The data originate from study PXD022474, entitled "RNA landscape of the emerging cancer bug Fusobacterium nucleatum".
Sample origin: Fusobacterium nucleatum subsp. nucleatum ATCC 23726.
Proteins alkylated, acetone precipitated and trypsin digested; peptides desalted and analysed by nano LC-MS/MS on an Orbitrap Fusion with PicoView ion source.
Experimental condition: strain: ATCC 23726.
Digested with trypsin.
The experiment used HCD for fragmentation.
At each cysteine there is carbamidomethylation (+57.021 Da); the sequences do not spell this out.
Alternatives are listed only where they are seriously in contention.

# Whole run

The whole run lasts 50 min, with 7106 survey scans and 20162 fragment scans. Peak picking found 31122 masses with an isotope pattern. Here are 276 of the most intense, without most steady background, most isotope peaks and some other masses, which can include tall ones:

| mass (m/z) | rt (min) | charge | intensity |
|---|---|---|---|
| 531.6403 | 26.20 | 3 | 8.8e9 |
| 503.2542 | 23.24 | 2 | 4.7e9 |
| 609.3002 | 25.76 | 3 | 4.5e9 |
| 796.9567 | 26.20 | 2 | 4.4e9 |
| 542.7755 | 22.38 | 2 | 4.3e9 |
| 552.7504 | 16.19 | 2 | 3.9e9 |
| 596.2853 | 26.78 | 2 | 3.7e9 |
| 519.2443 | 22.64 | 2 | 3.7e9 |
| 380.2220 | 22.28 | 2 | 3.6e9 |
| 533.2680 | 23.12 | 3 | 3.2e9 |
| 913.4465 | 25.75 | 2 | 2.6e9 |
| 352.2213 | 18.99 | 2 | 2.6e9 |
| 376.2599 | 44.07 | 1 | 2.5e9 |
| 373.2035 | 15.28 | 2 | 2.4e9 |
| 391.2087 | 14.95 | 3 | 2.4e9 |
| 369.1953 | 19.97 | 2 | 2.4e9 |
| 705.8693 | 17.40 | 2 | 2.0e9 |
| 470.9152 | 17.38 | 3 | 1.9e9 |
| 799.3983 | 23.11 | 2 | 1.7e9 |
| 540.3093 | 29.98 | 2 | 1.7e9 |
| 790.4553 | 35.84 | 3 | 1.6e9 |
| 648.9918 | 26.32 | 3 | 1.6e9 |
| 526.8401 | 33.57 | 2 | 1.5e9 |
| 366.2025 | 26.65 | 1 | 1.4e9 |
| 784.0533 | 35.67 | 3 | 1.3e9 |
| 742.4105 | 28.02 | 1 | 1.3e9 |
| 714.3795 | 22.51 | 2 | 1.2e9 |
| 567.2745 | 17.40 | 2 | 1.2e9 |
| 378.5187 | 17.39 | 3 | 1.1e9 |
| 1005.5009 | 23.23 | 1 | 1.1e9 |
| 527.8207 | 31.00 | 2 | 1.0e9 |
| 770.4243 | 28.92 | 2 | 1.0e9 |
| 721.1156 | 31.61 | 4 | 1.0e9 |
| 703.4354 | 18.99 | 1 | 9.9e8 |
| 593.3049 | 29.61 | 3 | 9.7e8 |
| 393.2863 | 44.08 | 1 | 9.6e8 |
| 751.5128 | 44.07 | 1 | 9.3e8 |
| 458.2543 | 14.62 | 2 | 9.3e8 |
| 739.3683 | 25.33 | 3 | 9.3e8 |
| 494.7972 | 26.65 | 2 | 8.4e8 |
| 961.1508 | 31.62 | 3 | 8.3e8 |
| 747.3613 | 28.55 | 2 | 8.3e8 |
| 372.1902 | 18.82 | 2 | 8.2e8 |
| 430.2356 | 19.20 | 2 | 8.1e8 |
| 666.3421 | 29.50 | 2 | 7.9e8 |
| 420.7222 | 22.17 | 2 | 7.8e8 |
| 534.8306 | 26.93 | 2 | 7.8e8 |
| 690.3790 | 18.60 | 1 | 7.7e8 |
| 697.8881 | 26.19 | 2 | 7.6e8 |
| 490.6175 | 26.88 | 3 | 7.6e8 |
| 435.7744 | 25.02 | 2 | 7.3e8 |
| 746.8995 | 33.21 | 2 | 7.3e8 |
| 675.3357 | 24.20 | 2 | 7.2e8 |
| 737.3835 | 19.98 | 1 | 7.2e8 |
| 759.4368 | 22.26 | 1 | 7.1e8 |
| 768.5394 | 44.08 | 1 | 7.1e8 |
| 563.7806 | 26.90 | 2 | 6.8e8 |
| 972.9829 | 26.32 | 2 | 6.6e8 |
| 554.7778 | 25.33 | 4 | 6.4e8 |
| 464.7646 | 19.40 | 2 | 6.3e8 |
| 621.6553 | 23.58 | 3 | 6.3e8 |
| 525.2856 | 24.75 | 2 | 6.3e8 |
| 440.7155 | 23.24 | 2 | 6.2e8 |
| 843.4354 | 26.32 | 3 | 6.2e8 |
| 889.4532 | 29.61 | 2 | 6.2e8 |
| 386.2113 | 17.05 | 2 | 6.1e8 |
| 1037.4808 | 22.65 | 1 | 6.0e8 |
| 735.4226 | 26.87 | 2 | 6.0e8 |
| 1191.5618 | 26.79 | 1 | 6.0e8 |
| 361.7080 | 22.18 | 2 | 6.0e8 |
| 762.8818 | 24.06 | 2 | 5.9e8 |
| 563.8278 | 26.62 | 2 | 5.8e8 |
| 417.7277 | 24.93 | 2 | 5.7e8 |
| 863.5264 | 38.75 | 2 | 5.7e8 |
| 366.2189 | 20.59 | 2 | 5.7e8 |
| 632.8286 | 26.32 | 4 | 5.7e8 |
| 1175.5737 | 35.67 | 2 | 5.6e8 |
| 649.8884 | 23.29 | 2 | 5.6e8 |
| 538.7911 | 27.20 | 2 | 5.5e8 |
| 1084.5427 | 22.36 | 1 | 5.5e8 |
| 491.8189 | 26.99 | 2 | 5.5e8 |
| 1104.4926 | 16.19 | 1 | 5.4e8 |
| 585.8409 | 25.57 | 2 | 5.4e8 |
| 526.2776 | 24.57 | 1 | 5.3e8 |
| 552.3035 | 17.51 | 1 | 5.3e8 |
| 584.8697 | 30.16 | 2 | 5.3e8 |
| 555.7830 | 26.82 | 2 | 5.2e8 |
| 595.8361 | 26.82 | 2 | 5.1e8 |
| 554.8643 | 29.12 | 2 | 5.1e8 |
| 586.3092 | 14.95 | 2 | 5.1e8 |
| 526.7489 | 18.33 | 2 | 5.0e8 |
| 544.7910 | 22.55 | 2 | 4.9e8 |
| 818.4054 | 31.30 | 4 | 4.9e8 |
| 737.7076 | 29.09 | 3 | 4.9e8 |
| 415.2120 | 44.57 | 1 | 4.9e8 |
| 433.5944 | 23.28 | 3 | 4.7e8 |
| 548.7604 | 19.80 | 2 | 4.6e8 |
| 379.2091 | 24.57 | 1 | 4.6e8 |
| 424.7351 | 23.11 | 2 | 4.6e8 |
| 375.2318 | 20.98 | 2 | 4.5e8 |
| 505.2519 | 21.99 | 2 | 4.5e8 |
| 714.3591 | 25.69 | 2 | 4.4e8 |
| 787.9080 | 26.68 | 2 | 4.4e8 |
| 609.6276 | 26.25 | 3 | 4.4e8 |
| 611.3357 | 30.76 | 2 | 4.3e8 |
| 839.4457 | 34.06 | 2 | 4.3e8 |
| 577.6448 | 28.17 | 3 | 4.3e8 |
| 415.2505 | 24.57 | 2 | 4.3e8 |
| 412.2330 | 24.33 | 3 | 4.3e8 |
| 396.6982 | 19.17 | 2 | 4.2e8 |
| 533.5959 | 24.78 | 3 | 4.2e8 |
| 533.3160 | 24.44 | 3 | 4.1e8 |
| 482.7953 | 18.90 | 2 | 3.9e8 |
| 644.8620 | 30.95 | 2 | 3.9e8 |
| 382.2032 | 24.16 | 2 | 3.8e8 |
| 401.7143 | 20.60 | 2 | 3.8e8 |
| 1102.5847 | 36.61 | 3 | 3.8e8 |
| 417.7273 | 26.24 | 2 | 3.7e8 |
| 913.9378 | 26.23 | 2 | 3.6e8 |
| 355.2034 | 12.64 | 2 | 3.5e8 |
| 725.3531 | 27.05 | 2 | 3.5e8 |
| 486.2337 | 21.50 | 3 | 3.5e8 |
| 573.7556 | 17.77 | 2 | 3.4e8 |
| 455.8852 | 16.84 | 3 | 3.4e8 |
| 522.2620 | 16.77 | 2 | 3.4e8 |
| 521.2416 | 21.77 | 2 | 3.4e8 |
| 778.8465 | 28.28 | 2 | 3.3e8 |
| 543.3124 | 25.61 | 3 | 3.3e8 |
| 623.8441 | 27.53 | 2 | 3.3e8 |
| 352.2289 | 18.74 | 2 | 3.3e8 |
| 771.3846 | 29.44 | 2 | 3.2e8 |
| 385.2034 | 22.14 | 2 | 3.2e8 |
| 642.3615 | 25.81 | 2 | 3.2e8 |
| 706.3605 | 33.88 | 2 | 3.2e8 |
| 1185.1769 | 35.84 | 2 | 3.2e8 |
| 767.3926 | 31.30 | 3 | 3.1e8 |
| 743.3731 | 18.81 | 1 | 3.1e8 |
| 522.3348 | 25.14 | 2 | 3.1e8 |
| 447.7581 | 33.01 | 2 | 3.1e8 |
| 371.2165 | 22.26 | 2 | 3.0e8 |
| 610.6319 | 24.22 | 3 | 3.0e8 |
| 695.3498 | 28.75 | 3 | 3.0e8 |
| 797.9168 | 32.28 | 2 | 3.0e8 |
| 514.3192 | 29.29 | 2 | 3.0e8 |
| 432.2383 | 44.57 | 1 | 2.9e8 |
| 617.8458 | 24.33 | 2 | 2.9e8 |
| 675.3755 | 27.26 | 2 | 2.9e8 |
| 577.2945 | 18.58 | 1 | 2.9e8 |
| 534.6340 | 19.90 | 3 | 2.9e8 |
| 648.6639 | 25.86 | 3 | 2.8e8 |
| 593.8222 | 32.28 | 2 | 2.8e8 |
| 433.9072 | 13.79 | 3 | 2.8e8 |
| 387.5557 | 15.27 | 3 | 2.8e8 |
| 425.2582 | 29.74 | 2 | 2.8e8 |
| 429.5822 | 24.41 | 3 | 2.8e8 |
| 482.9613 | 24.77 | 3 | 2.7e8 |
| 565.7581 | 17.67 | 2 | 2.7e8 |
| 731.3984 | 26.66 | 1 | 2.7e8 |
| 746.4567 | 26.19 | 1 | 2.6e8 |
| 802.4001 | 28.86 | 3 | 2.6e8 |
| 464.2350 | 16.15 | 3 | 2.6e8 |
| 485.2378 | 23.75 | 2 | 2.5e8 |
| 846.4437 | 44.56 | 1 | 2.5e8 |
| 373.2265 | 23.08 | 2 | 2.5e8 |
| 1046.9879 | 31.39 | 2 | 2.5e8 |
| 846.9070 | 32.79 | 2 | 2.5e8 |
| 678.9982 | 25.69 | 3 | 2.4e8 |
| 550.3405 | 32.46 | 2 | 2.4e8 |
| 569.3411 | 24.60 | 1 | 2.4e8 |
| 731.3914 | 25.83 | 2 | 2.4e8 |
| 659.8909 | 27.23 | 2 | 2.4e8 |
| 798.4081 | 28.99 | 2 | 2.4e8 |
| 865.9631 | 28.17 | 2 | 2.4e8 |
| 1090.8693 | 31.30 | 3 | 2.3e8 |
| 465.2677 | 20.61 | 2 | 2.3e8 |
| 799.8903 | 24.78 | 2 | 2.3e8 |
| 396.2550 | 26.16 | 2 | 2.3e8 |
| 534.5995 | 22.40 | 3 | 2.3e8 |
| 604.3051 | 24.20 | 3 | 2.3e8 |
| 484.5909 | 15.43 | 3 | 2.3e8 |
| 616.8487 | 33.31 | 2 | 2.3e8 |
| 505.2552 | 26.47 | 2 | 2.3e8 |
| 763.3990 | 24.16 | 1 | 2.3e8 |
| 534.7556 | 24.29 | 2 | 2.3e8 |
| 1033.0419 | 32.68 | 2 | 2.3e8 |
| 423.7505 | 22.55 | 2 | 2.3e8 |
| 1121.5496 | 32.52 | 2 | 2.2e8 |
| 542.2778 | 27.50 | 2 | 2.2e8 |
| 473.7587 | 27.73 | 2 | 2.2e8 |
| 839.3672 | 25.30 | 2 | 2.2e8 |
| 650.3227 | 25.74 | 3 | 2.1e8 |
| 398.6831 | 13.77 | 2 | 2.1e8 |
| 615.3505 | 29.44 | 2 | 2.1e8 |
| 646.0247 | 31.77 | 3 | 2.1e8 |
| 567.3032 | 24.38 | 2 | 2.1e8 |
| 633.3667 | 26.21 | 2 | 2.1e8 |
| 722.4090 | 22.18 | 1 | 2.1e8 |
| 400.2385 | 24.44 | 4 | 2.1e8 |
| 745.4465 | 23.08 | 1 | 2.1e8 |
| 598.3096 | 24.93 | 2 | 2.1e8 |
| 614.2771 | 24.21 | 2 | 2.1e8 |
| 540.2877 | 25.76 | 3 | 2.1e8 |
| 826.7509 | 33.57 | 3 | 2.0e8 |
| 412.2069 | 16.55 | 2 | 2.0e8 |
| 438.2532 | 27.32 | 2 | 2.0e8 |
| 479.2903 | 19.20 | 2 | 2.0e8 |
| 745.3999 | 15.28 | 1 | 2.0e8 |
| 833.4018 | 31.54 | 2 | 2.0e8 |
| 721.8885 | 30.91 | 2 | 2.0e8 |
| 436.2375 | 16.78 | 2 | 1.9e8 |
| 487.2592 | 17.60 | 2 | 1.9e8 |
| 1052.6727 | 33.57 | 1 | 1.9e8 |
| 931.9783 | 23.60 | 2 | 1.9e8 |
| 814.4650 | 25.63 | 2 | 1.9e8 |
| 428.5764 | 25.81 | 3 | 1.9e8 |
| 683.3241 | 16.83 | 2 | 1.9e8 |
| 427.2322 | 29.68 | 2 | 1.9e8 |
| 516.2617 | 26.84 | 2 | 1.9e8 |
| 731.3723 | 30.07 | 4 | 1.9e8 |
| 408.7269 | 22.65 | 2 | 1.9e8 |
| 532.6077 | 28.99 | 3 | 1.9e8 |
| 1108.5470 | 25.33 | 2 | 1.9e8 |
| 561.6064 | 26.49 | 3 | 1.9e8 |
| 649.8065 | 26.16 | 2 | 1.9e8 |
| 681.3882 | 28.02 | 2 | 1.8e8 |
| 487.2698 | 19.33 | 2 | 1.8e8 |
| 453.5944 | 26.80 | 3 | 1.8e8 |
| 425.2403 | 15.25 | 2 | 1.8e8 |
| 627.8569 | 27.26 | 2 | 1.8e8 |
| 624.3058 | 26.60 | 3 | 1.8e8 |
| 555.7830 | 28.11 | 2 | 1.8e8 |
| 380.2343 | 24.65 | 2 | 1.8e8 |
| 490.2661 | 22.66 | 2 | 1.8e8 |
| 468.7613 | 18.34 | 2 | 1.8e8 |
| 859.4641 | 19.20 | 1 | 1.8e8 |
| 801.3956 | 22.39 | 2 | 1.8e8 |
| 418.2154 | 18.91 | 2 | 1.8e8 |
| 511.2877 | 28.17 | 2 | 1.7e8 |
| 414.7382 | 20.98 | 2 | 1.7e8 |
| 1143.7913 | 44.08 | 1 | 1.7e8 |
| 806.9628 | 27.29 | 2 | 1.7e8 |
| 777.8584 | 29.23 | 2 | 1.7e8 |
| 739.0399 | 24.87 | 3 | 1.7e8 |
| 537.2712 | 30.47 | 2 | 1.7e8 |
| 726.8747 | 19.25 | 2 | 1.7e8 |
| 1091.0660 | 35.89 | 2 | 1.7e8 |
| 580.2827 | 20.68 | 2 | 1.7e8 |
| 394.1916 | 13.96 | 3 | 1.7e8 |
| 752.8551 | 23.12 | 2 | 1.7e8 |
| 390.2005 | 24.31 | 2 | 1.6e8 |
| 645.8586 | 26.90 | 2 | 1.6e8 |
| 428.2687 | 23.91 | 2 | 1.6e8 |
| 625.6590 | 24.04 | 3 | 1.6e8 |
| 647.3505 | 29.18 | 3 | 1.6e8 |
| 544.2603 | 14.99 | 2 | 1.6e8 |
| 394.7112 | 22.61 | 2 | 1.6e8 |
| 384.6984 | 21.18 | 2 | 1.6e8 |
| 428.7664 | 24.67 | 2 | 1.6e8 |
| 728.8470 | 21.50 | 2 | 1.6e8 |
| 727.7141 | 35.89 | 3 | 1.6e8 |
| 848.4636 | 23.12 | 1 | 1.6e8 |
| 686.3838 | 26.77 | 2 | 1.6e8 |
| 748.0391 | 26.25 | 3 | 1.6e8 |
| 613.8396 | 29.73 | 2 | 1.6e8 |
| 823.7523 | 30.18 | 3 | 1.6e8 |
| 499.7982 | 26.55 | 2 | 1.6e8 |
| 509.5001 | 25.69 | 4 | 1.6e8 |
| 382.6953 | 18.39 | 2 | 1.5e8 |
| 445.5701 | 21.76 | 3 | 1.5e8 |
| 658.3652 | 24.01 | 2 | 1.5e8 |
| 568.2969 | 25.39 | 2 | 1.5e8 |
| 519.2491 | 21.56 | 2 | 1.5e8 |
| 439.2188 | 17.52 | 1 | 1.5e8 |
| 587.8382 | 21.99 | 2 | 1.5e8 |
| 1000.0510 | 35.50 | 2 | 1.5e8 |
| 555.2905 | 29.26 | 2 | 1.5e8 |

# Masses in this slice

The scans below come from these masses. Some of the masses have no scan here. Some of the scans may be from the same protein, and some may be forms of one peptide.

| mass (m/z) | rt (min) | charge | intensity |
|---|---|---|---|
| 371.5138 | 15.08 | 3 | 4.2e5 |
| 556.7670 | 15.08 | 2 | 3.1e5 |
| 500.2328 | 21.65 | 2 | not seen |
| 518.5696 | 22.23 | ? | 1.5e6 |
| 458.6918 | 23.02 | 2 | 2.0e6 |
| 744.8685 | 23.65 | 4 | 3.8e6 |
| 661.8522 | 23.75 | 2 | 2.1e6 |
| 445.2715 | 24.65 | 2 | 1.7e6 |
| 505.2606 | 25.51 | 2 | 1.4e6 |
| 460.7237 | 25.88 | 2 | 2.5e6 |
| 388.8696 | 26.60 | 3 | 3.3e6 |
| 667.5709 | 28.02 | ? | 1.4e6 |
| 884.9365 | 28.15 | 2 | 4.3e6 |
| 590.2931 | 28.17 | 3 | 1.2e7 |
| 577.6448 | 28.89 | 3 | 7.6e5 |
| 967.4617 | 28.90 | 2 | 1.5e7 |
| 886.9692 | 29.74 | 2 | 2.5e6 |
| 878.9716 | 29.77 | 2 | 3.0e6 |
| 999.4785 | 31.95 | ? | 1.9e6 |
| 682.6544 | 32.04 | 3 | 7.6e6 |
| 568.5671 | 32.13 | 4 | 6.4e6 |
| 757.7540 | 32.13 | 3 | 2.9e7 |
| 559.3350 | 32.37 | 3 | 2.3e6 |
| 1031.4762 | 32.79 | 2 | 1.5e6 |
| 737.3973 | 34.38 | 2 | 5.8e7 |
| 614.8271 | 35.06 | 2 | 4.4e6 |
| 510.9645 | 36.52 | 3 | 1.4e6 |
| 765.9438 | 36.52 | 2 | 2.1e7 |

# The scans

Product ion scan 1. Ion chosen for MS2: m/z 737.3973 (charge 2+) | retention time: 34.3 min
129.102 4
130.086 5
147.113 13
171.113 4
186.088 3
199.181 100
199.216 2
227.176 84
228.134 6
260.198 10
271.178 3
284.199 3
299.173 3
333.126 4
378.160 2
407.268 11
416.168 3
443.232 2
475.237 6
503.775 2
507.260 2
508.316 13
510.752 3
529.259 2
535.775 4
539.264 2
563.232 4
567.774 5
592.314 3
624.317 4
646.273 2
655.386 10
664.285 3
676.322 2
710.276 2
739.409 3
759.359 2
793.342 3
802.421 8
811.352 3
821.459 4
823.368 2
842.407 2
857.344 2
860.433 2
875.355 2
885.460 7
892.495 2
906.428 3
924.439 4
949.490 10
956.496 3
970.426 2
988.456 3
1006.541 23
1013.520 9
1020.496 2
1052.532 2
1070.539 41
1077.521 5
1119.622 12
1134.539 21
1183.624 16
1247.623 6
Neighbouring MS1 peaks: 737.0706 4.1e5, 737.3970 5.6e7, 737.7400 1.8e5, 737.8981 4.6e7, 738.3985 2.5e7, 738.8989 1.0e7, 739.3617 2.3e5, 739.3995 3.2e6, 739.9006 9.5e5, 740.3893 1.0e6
Best candidate: ILIGGAM(ox)M(ox)FTFLK
Match confidence: 0.99
Annotation: 129.10: y1-H2O, 130.09: y1-NH3, 147.11: y1, 171.11: internal IG, 186.09: internal GGA, 199.18: a2, 227.18: b2, 228.13: internal IGG, 260.20: y2, 284.20: internal LIG, 299.17: internal IGGA, 333.13: internal GGAM(ox), 407.27: y3, 443.23: y7-CH4SO++, 475.24: y7++, 507.26: y9-CH4SO++, 508.32: y4, 510.75: y8++, 535.78: y10-CH4SO++, 539.26: y9++, 567.77: y10++, 592.31: y11-CH4SO++, 624.32: y11++, 655.39: y5, 802.42: y6, 885.46: y7-CH4SO, 956.50: y8-CH4SO, 1013.52: y9-CH4SO, 1020.50: y8, 1070.54: y10-CH4SO, 1077.52: y9, 1134.54: y10, 1183.62: y11-CH4SO, 1247.62: y11

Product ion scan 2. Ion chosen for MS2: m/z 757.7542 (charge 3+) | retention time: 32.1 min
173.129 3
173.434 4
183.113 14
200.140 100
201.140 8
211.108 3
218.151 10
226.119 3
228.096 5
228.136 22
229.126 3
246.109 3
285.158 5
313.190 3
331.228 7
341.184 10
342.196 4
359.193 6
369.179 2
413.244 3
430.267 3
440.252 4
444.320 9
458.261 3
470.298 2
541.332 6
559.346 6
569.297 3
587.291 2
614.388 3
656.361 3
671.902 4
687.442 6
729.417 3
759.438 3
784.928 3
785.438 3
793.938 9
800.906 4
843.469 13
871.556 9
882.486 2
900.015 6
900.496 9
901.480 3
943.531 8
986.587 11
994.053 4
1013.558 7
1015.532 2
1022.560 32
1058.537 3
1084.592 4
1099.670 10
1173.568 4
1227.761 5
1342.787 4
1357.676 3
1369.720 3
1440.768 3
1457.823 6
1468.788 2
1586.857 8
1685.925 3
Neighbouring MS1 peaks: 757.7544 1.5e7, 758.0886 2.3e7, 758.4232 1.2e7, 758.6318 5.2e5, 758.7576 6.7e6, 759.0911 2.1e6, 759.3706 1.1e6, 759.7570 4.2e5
Best candidate: NIGTSLVEDDKLDLAKDLLAK
Match confidence: 0.99
Annotation: 200.14: a2, 211.11: b2-NH3, 218.15: y2, 228.14: b2, 246.11: internal GTS, 285.16: b3, 331.23: y3, 359.19: internal IGTS, 369.18: b4-NH3, 444.32: y4, 470.30: internal KLDL, 541.33: y5-H2O, 559.35: y5, 569.30: b6-NH3, 614.39: y11++, 671.90: y12++, 687.44: y6, 729.42: y13++, 784.93: y14-H2O++, 793.94: y14++, 843.47: y15++, 871.56: y8, 900.02: y16++, 943.53: y17++, 986.59: y9, 994.05: y18++, 1013.56: y19-H2O++, 1022.56: y19++, 1099.67: y10, 1227.76: y11, 1342.79: y12, 1457.82: y13, 1586.86: y14, 1685.93: y15

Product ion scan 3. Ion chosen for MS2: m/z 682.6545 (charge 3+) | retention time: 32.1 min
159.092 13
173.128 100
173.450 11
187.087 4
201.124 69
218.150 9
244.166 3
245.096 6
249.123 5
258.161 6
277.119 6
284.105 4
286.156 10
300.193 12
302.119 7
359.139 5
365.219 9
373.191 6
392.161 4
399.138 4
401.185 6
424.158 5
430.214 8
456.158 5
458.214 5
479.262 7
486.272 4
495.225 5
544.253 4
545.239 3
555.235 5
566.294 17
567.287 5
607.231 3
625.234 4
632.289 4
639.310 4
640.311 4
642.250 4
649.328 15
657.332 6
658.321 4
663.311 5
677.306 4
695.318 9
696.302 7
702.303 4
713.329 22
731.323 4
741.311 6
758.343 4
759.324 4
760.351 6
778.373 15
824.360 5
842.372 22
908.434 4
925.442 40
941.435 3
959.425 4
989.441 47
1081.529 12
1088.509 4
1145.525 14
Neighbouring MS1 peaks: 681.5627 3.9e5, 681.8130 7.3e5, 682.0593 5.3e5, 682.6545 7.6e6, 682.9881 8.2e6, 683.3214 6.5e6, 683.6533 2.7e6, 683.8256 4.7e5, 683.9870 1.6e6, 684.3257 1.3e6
Best candidate: TVVWNGPM(ox)GVFEM(ox)SNFAK
Match confidence: 0.99
Annotation: 159.09: immonium W, 173.13: a2, 201.12: b2, 218.15: y2, 245.10: internal PM(ox), 249.12: internal FE-CO, 258.16: internal VW-CO, 277.12: internal FE, 286.16: internal VW, 300.19: b3, 302.12: internal GPM(ox), 359.14: internal GPM(ox)G, 365.22: y3, 401.19: internal PM(ox)GV, 424.16: internal FEM(ox), 479.26: y4, 486.27: b4, 495.23: y8++, 566.29: y5, 640.31: b6-NH3, 649.33: y6-CH4SO, 657.33: b6, 663.31: y12-CH4SO++, 695.32: y12++, 696.30: y6-NH3, 713.33: y6, 778.37: y7-CH4SO, 824.36: y7-H2O, 842.37: y7, 925.44: y8-CH4SO, 989.44: y8, 1081.53: y10-CH4SO, 1088.51: y9, 1145.53: y10

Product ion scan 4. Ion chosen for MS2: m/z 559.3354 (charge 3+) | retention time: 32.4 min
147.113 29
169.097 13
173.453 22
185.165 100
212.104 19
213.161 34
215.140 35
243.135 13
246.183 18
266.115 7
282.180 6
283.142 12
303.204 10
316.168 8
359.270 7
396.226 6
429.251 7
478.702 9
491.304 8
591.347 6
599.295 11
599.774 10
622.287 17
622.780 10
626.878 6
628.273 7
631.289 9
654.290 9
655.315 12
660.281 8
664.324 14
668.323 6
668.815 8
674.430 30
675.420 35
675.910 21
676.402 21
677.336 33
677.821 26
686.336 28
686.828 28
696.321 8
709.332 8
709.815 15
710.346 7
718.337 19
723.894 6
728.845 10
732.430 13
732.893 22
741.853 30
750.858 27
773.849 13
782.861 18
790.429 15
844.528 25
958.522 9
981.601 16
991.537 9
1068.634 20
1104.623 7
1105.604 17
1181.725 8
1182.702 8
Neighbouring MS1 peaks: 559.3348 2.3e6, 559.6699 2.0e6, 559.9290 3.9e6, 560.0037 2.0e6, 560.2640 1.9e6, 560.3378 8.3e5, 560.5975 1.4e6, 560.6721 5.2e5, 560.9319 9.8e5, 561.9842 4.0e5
Best candidate: LVNPALSHGLPAFLVK
Match confidence: 0.99
Annotation: 147.11: y1, 185.17: a2, 213.16: b2, 246.18: y2, 283.14: internal NPA, 316.17: internal PAF, 359.27: y3, 396.23: internal NPAL, 429.25: internal LPAF, 491.30: y9++, 591.35: b6-NH3, 626.88: y12++, 674.43: y6, 675.42: y13++, 732.43: y14++, 844.53: y8, 981.60: y9, 1068.63: y10, 1181.73: y11

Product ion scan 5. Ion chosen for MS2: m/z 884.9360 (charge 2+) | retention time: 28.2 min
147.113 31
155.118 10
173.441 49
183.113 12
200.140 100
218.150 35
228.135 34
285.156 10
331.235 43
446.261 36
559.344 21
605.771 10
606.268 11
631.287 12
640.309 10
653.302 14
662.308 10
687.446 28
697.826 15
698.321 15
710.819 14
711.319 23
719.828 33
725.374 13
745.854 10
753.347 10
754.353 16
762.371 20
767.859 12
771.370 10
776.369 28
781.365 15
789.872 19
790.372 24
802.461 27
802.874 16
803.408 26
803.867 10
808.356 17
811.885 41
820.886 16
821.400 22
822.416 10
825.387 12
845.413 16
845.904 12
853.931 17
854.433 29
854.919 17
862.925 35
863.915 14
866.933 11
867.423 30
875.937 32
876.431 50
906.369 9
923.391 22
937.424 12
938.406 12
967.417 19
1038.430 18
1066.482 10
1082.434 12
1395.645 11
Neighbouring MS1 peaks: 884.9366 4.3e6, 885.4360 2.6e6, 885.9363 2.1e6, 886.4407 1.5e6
Relative to scan 2, the neutral mass is about 502.38 Da lighter. Shared peaks include scan 2's b2, b3, y2 and y3. Moved by the same mass, divided by the ion's charge: that scan's y19++ to 771.37 (y14++ here).
Best candidate: NIGTSLVEDDKLDLAK, carrying a calcium ion in place of two protons (+37.947 Da) at an undetermined site
Match confidence: 0.90
Annotation: 147.11: y1, 200.14: a2, 218.15: y2, 228.14: b2, 285.16: b3, 331.24: y3, 446.26: y4, 559.34: y5, 605.77: b11++, 606.27: b11++ 13C, 640.31: y11-NH3++, 653.30: b12-H2O++, 662.31: b12++, 687.45: y6, 710.82: b13-H2O++, 711.32: b13-NH3++, 719.83: b13++, 762.37: y14-H2O++, 767.86: b14-NH3++, 771.37: y14++, 776.37: b14++, 802.46: y7, 802.87: b15-H2O++, 811.89: b15++, 875.94: p-H2O++, 876.43: p-NH3++, 967.42: b9, 1066.48: y9-H2O, 1082.43: b10

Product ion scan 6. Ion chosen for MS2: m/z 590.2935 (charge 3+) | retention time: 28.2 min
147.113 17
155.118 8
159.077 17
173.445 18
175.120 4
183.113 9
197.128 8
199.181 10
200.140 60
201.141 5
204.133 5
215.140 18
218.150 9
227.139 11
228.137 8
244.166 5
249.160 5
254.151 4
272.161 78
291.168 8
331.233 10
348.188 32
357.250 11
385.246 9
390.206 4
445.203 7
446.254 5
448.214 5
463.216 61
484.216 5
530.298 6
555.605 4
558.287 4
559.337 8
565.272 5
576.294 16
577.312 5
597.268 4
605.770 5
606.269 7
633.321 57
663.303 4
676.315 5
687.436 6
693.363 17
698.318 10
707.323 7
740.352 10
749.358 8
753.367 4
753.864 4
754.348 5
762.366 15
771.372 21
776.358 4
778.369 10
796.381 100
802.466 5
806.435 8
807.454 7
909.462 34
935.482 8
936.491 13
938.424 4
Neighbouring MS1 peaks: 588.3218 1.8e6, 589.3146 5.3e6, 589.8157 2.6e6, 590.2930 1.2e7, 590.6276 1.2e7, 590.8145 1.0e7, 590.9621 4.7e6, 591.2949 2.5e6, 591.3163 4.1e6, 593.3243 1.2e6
Same neutral mass as scan 5, in a different charge state and at about the same time. A modification may sit on another residue here, which would move the fragments between the two sites. Recurring here: scan 5's y1, y2, y3, y4, y5, y6, y7 and y14++.
Best candidate: NIGTSLVEDDKLDLAK plus a calcium ion in place of two protons (+37.947 Da), site not determined
Match confidence: 0.90
Annotation: 147.11: y1, 200.14: a2, 201.14: a2 13C, 218.15: y2, 228.14: b2, 254.15: internal IGT-H2O, 272.16: internal IGT, 331.23: y3, 446.25: y4, 559.34: y5, 605.77: b11++, 606.27: b11++ 13C, 687.44: y6, 762.37: y14-H2O++, 771.37: y14++, 776.36: b14++, 802.47: y7, 938.42: y8-NH3

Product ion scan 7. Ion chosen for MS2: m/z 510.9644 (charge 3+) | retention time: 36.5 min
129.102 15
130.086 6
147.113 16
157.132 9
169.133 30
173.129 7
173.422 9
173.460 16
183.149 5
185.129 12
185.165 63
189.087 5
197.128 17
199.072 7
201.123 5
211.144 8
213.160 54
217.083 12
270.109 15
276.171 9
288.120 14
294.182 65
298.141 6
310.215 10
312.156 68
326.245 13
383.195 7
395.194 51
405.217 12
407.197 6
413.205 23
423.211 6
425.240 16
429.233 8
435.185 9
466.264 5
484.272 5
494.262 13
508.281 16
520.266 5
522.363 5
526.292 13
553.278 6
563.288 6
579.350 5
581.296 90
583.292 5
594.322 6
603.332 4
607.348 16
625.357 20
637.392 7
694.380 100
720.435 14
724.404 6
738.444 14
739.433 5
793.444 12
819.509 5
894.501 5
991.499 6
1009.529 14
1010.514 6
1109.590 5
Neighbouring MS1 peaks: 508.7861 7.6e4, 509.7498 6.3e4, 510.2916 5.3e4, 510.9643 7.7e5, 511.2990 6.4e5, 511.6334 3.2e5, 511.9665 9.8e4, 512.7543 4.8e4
Best candidate: IVLPVDTVIASEFK
Match confidence: 0.95
Annotation: 129.10: y1-H2O, 130.09: y1-NH3, 147.11: y1, 157.13: internal IA-CO, 169.13: internal PV-CO, 173.13: internal TV-CO, 183.15: internal LP-CO, 185.13: internal IA, 185.17: a2, 189.09: internal DT-CO, 197.13: internal PV, 199.07: internal DT-H2O, 201.12: internal TV, 211.14: internal LP, 213.16: b2, 217.08: internal DT, 270.11: internal ASE-H2O, 276.17: y2-H2O, 288.12: internal ASE, 294.18: y2, 310.22: internal VLP, 312.16: internal PVD, 326.25: b3, 405.22: y3-H2O, 413.21: internal PVDT, 425.24: internal LPVD, 429.23: internal DTVI, 522.36: b5, 563.29: y5-H2O, 581.30: y5, 594.32: y11-H2O++, 603.33: y11++, 625.36: internal PVDTVI, 637.39: b6, 694.38: y6, 720.44: b7-H2O, 738.44: b7, 793.44: y7, 819.51: b8-H2O, 894.50: y8, 991.50: y9-H2O, 1009.53: y9

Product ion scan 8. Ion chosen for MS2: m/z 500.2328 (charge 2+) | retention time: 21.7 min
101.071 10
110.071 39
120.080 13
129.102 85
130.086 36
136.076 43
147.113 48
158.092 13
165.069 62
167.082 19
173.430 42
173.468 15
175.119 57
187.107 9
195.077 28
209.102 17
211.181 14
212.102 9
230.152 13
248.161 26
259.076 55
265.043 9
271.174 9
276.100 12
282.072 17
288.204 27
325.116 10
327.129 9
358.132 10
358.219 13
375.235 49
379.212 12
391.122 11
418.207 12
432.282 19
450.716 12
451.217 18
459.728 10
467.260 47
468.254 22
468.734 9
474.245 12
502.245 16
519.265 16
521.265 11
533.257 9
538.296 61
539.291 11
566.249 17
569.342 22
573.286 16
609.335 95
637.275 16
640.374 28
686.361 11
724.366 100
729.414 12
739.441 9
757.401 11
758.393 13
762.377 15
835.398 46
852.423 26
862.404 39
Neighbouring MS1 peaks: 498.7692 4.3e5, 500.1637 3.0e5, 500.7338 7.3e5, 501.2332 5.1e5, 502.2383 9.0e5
Best candidate: M(ox)QDAYSLR
Match confidence: 0.99
Annotation: 101.07: immonium Q, 136.08: immonium Y, 158.09: y1-NH3, 175.12: y1, 212.10: b2-CH4SO, 259.08: b2-NH3, 271.17: y2-NH3, 276.10: b2, 288.20: y2, 327.13: b3-CH4SO, 375.24: y3, 391.12: b3, 418.21: y7-NH3++, 521.27: y4-NH3, 538.30: y4, 609.34: y5, 724.37: y6, 835.40: y7-NH3, 852.42: y7

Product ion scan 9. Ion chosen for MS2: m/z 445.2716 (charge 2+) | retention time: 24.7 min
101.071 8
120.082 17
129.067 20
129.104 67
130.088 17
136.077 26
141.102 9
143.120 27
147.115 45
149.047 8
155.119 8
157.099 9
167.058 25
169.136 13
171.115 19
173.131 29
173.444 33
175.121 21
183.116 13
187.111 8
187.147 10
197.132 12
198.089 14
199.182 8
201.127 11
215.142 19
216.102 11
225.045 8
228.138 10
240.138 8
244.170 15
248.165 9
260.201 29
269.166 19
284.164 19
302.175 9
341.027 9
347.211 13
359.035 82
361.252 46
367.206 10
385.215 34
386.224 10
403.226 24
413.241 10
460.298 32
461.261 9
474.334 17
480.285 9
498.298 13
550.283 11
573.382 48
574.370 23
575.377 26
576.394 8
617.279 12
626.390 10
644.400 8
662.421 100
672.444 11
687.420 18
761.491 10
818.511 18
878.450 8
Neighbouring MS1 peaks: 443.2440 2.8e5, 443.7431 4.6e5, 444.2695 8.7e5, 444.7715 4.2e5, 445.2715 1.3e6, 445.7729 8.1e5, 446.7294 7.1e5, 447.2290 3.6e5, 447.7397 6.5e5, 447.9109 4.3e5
Best candidate: AGVSTITLK
Match confidence: 0.99
Annotation: 101.07: a2, 129.07: b2, 129.10: y1-H2O, 130.09: y1-NH3, 147.12: y1, 228.14: b3, 260.20: y2, 284.16: internal STI-H2O, 302.18: internal STI, 361.25: y3, 403.23: internal STIT, 474.33: y4, 575.38: y5, 644.40: y6-H2O, 662.42: y6, 761.49: y7, 818.51: y8

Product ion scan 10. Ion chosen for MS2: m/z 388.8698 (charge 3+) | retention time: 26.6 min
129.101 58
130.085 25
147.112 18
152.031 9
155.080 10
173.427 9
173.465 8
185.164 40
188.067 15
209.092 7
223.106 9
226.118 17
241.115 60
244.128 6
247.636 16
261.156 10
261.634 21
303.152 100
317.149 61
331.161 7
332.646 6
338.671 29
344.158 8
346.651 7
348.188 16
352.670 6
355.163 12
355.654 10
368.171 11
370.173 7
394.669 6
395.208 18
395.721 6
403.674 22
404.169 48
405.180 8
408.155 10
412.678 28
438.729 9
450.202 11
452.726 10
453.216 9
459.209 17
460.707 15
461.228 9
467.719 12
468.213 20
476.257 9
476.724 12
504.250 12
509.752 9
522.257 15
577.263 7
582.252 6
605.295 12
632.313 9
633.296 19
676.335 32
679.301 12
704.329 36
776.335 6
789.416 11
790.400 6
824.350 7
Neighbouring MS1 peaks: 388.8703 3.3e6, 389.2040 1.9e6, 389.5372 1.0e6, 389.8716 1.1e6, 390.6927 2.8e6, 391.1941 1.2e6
Best candidate: not identified

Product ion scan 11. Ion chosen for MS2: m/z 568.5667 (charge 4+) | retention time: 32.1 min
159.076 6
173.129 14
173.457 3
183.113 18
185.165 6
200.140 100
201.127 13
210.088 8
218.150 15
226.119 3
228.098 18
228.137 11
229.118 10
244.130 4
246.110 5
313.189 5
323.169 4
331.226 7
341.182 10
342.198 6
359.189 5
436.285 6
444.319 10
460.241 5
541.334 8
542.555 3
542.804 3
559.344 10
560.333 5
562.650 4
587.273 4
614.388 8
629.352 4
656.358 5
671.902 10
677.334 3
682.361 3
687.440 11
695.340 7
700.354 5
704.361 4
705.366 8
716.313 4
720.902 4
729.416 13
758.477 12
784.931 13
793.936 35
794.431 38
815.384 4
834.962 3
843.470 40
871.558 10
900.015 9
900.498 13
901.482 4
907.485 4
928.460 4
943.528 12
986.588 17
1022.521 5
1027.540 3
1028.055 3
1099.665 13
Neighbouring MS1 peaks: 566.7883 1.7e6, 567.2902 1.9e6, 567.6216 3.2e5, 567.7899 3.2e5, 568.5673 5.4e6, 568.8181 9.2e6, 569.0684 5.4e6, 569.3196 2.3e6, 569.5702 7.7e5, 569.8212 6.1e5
Same neutral mass as scan 2, at another charge and at about the same time. Shared peaks include scan 2's y10, y11++, y12++, y13++, y14++, y15++, y16++ and y17++.
Best candidate: NIGTSLVEDDKLDLAKDLLAK
Match confidence: 0.99
Annotation: 159.08: internal GT, 200.14: a2, 218.15: y2, 228.10: internal GTS-H2O, 228.14: b2, 229.12: internal VE, 244.13: internal DK, 246.11: internal GTS, 436.29: y8++, 444.32: y4, 541.33: y5-H2O, 559.34: y5, 562.65: y15+++, 614.39: y11++, 629.35: y17+++, 671.90: y12++, 687.44: y6, 720.90: y13-NH3++, 729.42: y13++, 758.48: y7, 784.93: y14-H2O++, 793.94: y14++, 794.43: y14++ 13C, 834.96: y15-NH3++, 843.47: y15++, 871.56: y8, 900.02: y16++, 943.53: y17++, 986.59: y9, 1099.67: y10

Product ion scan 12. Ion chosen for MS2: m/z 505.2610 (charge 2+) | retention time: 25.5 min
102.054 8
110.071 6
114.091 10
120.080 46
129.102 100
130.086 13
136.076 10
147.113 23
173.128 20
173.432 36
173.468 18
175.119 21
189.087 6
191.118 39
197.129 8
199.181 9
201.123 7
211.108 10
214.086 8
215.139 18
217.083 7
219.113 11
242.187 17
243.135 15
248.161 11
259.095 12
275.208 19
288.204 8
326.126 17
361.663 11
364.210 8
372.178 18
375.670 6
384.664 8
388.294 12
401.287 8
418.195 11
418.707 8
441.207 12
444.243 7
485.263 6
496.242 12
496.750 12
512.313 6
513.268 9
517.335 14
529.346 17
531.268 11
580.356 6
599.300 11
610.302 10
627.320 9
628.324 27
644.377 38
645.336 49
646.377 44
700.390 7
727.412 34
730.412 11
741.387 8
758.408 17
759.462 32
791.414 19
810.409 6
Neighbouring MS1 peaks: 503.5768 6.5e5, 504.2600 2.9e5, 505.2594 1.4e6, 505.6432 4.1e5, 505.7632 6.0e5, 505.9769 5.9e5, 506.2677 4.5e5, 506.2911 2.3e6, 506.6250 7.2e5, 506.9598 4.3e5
Best candidate: AFM(ox)DQIIR
Match confidence: 0.99
Annotation: 120.08: immonium F, 175.12: y1, 191.12: a2, 219.11: b2, 288.20: y2, 401.29: y3, 496.75: p-NH3++, 529.35: y4, 644.38: y5, 727.41: y6-CH4SO, 791.41: y6

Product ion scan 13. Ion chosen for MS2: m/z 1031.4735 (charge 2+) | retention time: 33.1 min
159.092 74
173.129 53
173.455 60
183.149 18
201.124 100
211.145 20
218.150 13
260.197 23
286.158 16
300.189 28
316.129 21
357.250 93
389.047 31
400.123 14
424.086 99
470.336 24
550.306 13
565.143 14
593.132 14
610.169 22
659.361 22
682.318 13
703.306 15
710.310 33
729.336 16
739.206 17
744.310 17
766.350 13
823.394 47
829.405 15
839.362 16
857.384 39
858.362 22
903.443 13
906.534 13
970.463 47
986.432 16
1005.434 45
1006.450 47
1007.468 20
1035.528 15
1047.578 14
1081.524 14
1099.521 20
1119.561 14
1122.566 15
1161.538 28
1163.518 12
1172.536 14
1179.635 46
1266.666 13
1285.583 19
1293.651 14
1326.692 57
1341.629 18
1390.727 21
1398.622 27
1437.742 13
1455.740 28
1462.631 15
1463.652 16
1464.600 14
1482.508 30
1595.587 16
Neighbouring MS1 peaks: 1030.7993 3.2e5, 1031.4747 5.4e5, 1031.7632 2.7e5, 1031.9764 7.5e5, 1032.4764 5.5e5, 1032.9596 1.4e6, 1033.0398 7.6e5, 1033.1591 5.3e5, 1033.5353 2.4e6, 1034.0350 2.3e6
Relative to scan 3, this peptide measures about 15.99 Da heavier. Shared peaks include that scan's b2, b3 and y2. Moved by the same mass, divided by the ion's charge: scan 3's y6 to 729.34, y7 to 858.36, y8 to 1005.43, y10 to 1161.54, y12++ to 703.31.
Best candidate: TVVWNGPM(ox)GVFEM(diox)SNFAK
Match confidence: 0.85
Annotation: 159.09: immonium W, 173.13: a2, 201.12: b2, 218.15: y2, 300.19: b3, 703.31: y12++, 729.34: y6, 858.36: y7, 1005.43: y8, 1161.54: y10, 1462.63: y13

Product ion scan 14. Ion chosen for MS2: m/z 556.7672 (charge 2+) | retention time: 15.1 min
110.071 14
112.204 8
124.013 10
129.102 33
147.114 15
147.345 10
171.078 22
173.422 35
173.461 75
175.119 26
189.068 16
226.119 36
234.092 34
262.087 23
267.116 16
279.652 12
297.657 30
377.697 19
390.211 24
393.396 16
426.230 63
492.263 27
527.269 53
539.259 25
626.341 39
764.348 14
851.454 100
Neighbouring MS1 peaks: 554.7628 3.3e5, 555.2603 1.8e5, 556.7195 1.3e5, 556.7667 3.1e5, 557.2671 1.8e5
Best candidate: CTPQVHGASR
Match confidence: 0.99
Annotation: 110.07: immonium H, 175.12: y1, 226.12: internal PQ, 234.09: a2, 262.09: b2, 377.70: y7++, 390.21: y4, 426.23: y8++, 527.27: y5, 626.34: y6, 851.45: y8

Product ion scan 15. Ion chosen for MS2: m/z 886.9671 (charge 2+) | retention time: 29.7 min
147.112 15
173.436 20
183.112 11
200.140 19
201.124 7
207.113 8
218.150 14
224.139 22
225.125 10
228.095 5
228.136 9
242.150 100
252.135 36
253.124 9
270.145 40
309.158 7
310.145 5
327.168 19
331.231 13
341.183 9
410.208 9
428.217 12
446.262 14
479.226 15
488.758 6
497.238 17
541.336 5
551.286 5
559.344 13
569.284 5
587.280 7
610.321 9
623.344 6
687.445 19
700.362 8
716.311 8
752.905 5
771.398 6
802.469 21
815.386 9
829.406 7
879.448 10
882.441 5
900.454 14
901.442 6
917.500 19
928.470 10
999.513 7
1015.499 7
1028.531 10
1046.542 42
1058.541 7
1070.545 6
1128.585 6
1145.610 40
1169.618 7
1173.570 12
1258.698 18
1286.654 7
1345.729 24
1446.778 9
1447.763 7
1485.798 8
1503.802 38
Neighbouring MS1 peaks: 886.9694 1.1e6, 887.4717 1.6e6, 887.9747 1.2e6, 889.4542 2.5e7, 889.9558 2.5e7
Relative to scan 6, this peptide measures about 4.06 Da heavier. Shared peaks include scan 6's y1, y2, y3, y4, y5, y6 and y7.
Best candidate: (ac)-NIGTSLVEDDKLDLAK
Match confidence: 0.85
Annotation: 147.11: y1, 200.14: y2-H2O, 201.12: y2-NH3, 218.15: y2, 242.15: a2, 252.14: b2-H2O, 270.15: b2, 309.16: b3-H2O, 310.15: b3-NH3, 327.17: b3, 331.23: y3, 410.21: b4-H2O, 428.22: b4, 446.26: y4, 497.24: b5-H2O, 541.34: y5-H2O, 559.34: y5, 610.32: b6-H2O, 687.45: y6, 802.47: y7, 917.50: y8, 1028.53: y9-H2O, 1046.54: y9, 1128.59: y10-NH3, 1145.61: y10, 1258.70: y11, 1345.73: y12, 1446.78: y13, 1485.80: y14-H2O, 1503.80: y14

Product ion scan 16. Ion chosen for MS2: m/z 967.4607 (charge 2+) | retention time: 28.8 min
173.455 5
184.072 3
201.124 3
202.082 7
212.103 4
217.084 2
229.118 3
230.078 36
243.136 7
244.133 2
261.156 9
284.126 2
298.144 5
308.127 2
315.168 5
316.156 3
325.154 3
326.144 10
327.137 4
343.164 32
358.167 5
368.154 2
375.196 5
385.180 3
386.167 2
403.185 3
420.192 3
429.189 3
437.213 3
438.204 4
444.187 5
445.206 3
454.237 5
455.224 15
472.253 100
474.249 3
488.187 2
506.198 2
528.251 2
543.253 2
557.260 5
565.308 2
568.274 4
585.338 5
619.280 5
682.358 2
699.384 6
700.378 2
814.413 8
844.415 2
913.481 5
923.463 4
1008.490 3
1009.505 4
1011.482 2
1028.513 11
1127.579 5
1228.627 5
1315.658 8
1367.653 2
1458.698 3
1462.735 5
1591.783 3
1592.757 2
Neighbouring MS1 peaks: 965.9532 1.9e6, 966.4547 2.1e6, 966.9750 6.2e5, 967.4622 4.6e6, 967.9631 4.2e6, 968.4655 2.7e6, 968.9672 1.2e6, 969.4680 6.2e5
Best candidate: NDIEFSTVDVDNIPNNK
Match confidence: 0.99
Annotation: 201.12: internal TV, 202.08: a2, 212.10: internal PN, 230.08: b2, 243.14: internal IE, 244.13: y2-NH3, 261.16: y2, 315.17: a3, 325.15: b3-H2O, 343.16: b3, 358.17: y3-NH3, 375.20: y3, 403.19: internal STVD, 455.22: y4-NH3, 472.25: y4, 585.34: y5, 619.28: b5, 682.36: y6-NH3, 699.38: y6, 814.41: y7, 844.42: y15-NH3++, 913.48: y8, 1011.48: y9-NH3, 1028.51: y9, 1127.58: y10, 1228.63: y11, 1315.66: y12, 1462.74: y13, 1591.78: y14

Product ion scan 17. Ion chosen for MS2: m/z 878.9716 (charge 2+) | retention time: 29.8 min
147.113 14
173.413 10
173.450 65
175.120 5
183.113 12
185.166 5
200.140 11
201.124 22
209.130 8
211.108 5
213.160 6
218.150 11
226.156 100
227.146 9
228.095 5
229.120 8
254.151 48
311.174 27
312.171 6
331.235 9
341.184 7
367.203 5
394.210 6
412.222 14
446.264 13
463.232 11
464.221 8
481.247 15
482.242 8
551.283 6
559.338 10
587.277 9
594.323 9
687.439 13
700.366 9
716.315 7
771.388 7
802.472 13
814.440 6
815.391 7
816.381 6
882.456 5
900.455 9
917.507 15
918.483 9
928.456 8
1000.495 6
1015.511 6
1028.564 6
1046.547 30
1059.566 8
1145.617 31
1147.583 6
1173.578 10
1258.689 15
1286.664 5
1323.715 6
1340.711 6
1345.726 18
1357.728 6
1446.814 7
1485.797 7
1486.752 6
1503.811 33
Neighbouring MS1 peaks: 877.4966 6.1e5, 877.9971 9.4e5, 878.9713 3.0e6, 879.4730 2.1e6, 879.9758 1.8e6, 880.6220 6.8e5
Compared with scan 5, the neutral mass is about 11.93 Da lighter. The peaks in common include scan 5's y1, y2, y3, y4, y5, y6 and y7.
Best candidate: (+26)-NIGTSLVEDDKLDLAK
Match confidence: 0.85
Annotation: 147.11: y1, 185.17: internal LV-CO, 200.14: y2-H2O, 201.12: y2-NH3, 211.11: internal VE-H2O, 213.16: internal LV, 218.15: y2, 226.16: a2, 229.12: internal VE, 254.15: b2, 311.17: b3, 331.24: y3, 394.21: b4-H2O, 412.22: b4, 446.26: y4, 481.25: b5-H2O, 559.34: y5, 594.32: b6-H2O, 687.44: y6, 802.47: y7, 900.46: y8-NH3, 917.51: y8, 1046.55: y9, 1145.62: y10, 1258.69: y11, 1345.73: y12, 1485.80: y14-H2O, 1486.75: y14-NH3, 1503.81: y14

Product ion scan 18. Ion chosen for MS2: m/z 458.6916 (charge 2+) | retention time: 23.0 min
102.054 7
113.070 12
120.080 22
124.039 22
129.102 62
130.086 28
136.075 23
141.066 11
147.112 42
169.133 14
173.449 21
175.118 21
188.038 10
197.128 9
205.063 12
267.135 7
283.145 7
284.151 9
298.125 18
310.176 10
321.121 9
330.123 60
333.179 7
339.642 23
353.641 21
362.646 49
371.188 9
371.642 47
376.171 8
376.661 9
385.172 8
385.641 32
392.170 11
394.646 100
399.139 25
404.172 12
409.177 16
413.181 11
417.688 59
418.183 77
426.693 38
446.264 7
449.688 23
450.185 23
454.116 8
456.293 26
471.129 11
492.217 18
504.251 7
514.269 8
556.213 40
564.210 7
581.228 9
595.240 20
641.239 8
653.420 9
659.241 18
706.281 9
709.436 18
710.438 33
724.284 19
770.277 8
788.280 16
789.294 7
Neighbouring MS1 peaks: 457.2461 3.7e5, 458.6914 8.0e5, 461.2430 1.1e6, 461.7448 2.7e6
Best candidate: M(ox)GLDIGEK and a calcium ion in place of two protons (+37.947 Da), position not fixed by the fragments
Match confidence: 0.75
Annotation: 129.10: y1-H2O, 130.09: y1-NH3, 141.07: b2-CH4SO, 147.11: y1, 205.06: b2, 333.18: y3, 376.17: y7-H2O++, 376.66: y7-NH3++, 385.17: y7++, 426.69: p-CH4SO++, 446.26: y4, 449.69: p-H2O++, 450.19: p-NH3++, 471.13: b4, 581.23: y5-H2O, 641.24: b6, 706.28: b7-CH4SO, 770.28: b7

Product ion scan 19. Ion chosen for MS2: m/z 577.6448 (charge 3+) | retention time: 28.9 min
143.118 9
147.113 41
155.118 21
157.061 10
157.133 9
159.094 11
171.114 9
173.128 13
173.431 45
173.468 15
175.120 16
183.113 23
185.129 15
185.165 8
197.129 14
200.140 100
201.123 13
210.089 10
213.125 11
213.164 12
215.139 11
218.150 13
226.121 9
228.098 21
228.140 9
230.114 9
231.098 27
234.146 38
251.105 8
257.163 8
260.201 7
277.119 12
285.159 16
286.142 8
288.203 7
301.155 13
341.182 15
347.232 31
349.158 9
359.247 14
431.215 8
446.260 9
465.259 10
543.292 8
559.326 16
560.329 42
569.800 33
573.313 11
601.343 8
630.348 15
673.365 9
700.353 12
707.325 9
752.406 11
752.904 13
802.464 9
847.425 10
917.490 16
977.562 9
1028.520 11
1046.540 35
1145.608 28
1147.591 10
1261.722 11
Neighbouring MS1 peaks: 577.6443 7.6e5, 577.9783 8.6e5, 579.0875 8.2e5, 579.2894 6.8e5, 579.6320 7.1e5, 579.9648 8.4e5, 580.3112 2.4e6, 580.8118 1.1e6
Against scan 17, this peptide measures about 26.02 Da lighter. The peaks in common include scan 17's y1, y2, y4, y7, y8, y9 and y10. Moved by the same mass: that scan's b3 to 285.16.
Best candidate: NIGTSLVEDDKLDLAK
Match confidence: 0.99
Annotation: 147.11: y1, 200.14: a2, 201.12: y2-NH3, 218.15: y2, 257.16: a3, 285.16: b3, 446.26: y4, 573.31: y10++, 673.37: y12++, 752.41: y14++, 752.90: y14++ 13C, 802.46: y7, 917.49: y8, 1028.52: y9-H2O, 1046.54: y9, 1145.61: y10

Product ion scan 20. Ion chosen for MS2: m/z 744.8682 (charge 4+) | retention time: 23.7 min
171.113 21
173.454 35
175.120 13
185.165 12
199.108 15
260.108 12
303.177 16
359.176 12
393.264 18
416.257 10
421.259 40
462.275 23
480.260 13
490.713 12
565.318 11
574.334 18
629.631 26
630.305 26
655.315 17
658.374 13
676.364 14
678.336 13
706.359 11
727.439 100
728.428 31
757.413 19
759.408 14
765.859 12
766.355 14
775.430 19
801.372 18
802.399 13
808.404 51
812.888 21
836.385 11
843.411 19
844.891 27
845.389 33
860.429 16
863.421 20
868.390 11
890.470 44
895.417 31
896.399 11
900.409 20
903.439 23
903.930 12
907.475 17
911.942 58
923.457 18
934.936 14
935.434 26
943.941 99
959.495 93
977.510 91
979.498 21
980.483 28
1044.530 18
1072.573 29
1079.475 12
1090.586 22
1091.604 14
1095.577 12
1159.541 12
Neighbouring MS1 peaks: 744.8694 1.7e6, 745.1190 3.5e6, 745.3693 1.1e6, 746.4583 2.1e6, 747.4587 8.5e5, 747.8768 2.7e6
Best candidate: VLAHPASVDSIPTSANQEDHVSM(ox)GTIGAR
Match confidence: 0.99
Annotation: 171.11: internal IG, 175.12: y1, 185.17: a2, 199.11: internal PT, 303.18: y3, 393.26: a4, 416.26: y4, 421.26: b4, 480.26: b10-H2O++, 574.33: y6, 629.63: y18+++, 658.37: b7-H2O, 765.86: y14++, 766.36: y14++ 13C, 801.37: y15++, 808.40: y8, 812.89: y16-CH4SO++, 836.39: y16-NH3++, 844.89: y16++, 845.39: y16++ 13C, 863.42: y17-CH4SO++, 890.47: b9, 895.42: y17++, 907.48: y9, 911.94: y18-CH4SO++, 934.94: y18-H2O++, 935.43: y18-NH3++, 943.94: y18++, 959.50: b10-H2O, 977.51: b10, 1044.53: y10, 1072.57: b11-H2O, 1090.59: b11

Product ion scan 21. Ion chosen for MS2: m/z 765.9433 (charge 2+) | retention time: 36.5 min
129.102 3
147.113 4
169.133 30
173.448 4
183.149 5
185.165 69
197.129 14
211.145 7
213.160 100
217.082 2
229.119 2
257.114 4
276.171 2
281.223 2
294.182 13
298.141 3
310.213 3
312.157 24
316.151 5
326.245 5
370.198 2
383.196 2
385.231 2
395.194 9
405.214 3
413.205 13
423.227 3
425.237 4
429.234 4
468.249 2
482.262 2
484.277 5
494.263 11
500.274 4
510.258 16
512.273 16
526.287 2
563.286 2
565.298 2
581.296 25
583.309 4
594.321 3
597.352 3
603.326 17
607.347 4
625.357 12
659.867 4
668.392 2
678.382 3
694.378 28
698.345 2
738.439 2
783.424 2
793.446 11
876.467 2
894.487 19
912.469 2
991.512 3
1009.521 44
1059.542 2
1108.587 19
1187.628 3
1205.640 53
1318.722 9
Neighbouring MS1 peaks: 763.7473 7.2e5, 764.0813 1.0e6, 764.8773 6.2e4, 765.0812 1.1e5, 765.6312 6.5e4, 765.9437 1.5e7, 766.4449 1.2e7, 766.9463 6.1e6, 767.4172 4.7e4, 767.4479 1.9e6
The same neutral mass as scan 7, in a different charge state and at about the same time. The peaks in common include that scan's y1, y2, y5, y6, y7, y8, y9 and y11++.
Best candidate: IVLPVDTVIASEFK
Match confidence: 0.99
Annotation: 129.10: y1-H2O, 147.11: y1, 169.13: internal PV-CO, 183.15: internal LP-CO, 185.17: a2, 197.13: internal PV, 211.15: internal LP, 213.16: b2, 217.08: internal DT, 276.17: y2-H2O, 294.18: y2, 298.14: internal VDT-H2O, 310.21: internal VLP, 312.16: internal PVD, 316.15: internal VDT, 326.25: b3, 405.21: y3-H2O, 413.21: internal PVDT, 423.23: y3, 425.24: internal LPVD, 429.23: internal DTVI, 510.26: y4, 512.27: internal PVDTV, 563.29: y5-H2O, 581.30: y5, 594.32: y11-H2O++, 603.33: y11++, 625.36: internal PVDTVI, 659.87: y12++, 694.38: y6, 738.44: b7, 793.45: y7, 894.49: y8, 991.51: y9-H2O, 1009.52: y9, 1108.59: y10, 1187.63: y11-H2O, 1205.64: y11, 1318.72: y12

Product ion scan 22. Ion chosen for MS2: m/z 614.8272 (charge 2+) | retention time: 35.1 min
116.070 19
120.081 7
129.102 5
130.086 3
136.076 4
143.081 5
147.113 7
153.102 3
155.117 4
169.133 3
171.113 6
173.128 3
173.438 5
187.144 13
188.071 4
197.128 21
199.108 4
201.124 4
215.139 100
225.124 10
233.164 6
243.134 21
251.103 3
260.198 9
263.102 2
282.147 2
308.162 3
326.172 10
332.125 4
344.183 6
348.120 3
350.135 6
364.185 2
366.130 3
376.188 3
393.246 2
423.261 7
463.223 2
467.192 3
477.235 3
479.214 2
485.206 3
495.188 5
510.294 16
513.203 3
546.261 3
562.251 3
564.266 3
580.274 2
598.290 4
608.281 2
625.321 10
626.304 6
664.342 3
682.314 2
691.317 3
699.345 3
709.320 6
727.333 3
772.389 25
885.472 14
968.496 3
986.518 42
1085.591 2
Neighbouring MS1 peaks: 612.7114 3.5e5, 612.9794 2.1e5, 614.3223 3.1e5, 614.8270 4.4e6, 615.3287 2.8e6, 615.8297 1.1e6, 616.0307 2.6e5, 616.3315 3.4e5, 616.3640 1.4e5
Best candidate: (ac)-TVTLFDSYIK
Match confidence: 0.75
Annotation: 116.07: a1, 120.08: immonium F, 129.10: y1-H2O, 130.09: y1-NH3, 136.08: immonium Y, 147.11: y1, 173.13: internal VT-CO, 201.12: internal VT, 215.14: a2, 225.12: b2-H2O, 243.13: b2, 251.10: internal SY, 260.20: y2, 263.10: internal FD, 326.17: b3-H2O, 332.13: internal FDS-H2O, 344.18: b3, 348.12: internal DSY-H2O, 350.14: internal FDS, 364.19: internal SYI, 366.13: internal DSY, 376.19: internal LFD, 423.26: y3, 463.22: internal LFDS, 477.24: internal TLFD, 479.21: internal DSYI, 510.29: y4, 513.20: internal FDSY, 625.32: y5, 772.39: y6, 885.47: y7, 986.52: y8, 1085.59: y9

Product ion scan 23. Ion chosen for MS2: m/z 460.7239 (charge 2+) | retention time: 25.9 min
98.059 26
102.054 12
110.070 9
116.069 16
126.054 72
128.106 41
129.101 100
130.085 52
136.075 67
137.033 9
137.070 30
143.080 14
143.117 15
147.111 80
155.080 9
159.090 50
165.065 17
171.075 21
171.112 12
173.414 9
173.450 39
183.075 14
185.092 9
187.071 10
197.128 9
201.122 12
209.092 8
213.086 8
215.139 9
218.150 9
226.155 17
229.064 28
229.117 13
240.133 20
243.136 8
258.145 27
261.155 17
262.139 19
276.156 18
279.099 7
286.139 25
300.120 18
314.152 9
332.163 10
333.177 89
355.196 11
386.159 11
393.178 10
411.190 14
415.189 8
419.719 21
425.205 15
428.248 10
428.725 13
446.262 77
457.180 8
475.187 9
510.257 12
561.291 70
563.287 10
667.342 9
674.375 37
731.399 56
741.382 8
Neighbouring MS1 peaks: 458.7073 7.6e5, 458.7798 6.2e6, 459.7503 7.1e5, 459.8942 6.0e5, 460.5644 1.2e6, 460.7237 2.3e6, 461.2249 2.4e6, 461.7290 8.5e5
Best candidate: (ac)-M(ox)GLDIGEK
Match confidence: 0.90
Annotation: 129.10: y1-H2O, 130.09: y1-NH3, 147.11: y1, 183.08: b2-CH4SO, 229.06: b2-H2O, 258.15: y2-H2O, 276.16: y2, 286.14: internal GLD, 332.16: a3, 333.18: y3, 411.19: b4-CH4SO, 428.25: y4-H2O, 428.73: p-CH4SO++, 446.26: y4, 457.18: b4-H2O, 475.19: b4, 561.29: y5, 674.38: y6, 731.40: y7

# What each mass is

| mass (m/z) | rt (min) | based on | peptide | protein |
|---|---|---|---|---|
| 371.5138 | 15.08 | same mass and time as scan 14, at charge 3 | CTPQVHGASR | hutH2 |
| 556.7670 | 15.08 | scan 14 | CTPQVHGASR | hutH2 |
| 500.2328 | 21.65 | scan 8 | M(ox)QDAYSLR | hutH2 |
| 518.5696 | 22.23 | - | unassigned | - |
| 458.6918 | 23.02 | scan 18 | M(ox)GLDIGEK, carrying a calcium ion in place of two protons (+37.947 Da) at an undetermined site (uncertain) | pgk, if the peptide is right |
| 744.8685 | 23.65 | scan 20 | VLAHPASVDSIPTSANQEDHVSM(ox)GTIGAR | hutH2 |
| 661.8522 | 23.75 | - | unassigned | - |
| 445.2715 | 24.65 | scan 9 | AGVSTITLK | hutH2 |
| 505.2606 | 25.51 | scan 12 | AFM(ox)DQIIR | rplA |
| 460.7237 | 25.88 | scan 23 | (ac)-M(ox)GLDIGEK | pgk |
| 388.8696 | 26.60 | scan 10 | unassigned | - |
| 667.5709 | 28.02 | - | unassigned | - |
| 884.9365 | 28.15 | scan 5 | NIGTSLVEDDKLDLAK and a calcium ion in place of two protons (+37.947 Da), position not fixed by the fragments | pgk |
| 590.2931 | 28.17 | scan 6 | NIGTSLVEDDKLDLAK with a calcium ion in place of two protons (+37.947 Da); the site is not settled | pgk |
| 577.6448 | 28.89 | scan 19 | NIGTSLVEDDKLDLAK | pgk |
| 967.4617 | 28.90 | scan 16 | NDIEFSTVDVDNIPNNK | pgk |
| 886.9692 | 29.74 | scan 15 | (ac)-NIGTSLVEDDKLDLAK | pgk |
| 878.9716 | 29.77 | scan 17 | (+26)-NIGTSLVEDDKLDLAK | pgk |
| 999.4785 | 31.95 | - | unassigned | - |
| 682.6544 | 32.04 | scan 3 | TVVWNGPM(ox)GVFEM(ox)SNFAK | pgk |
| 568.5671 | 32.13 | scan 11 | NIGTSLVEDDKLDLAKDLLAK | pgk |
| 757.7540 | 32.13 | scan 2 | NIGTSLVEDDKLDLAKDLLAK | pgk |
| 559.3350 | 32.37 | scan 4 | LVNPALSHGLPAFLVK | hutH2 |
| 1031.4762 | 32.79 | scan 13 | TVVWNGPM(ox)GVFEM(diox)SNFAK | pgk |
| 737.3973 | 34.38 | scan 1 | ILIGGAM(ox)M(ox)FTFLK | pgk |
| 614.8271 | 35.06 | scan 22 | (ac)-TVTLFDSYIK (uncertain) | pgk, if the peptide is right |
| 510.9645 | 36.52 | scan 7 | IVLPVDTVIASEFK | pgk |
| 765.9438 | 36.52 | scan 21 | IVLPVDTVIASEFK | pgk |

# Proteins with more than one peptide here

- Scans 1, 2, 3, 5, 6, 7, 11, 13, 15, 16, 17, 19, 21 and 23: 7 peptides of Phosphoglycerate kinase (pgk, Q8RFN7). These scans cover residues 222-234, 239-259, 264-302 and 316-333 of its 398 residues. Scans 18 and 22 may belong here too.
- Scans 4, 8, 9, 14 and 20: 5 peptides of Histidine ammonia-lyase 2 (hutH2, Q8RDU4). These scans cover residues 180-188, 276-293, 360-375 and 399-427 of its 511 residues.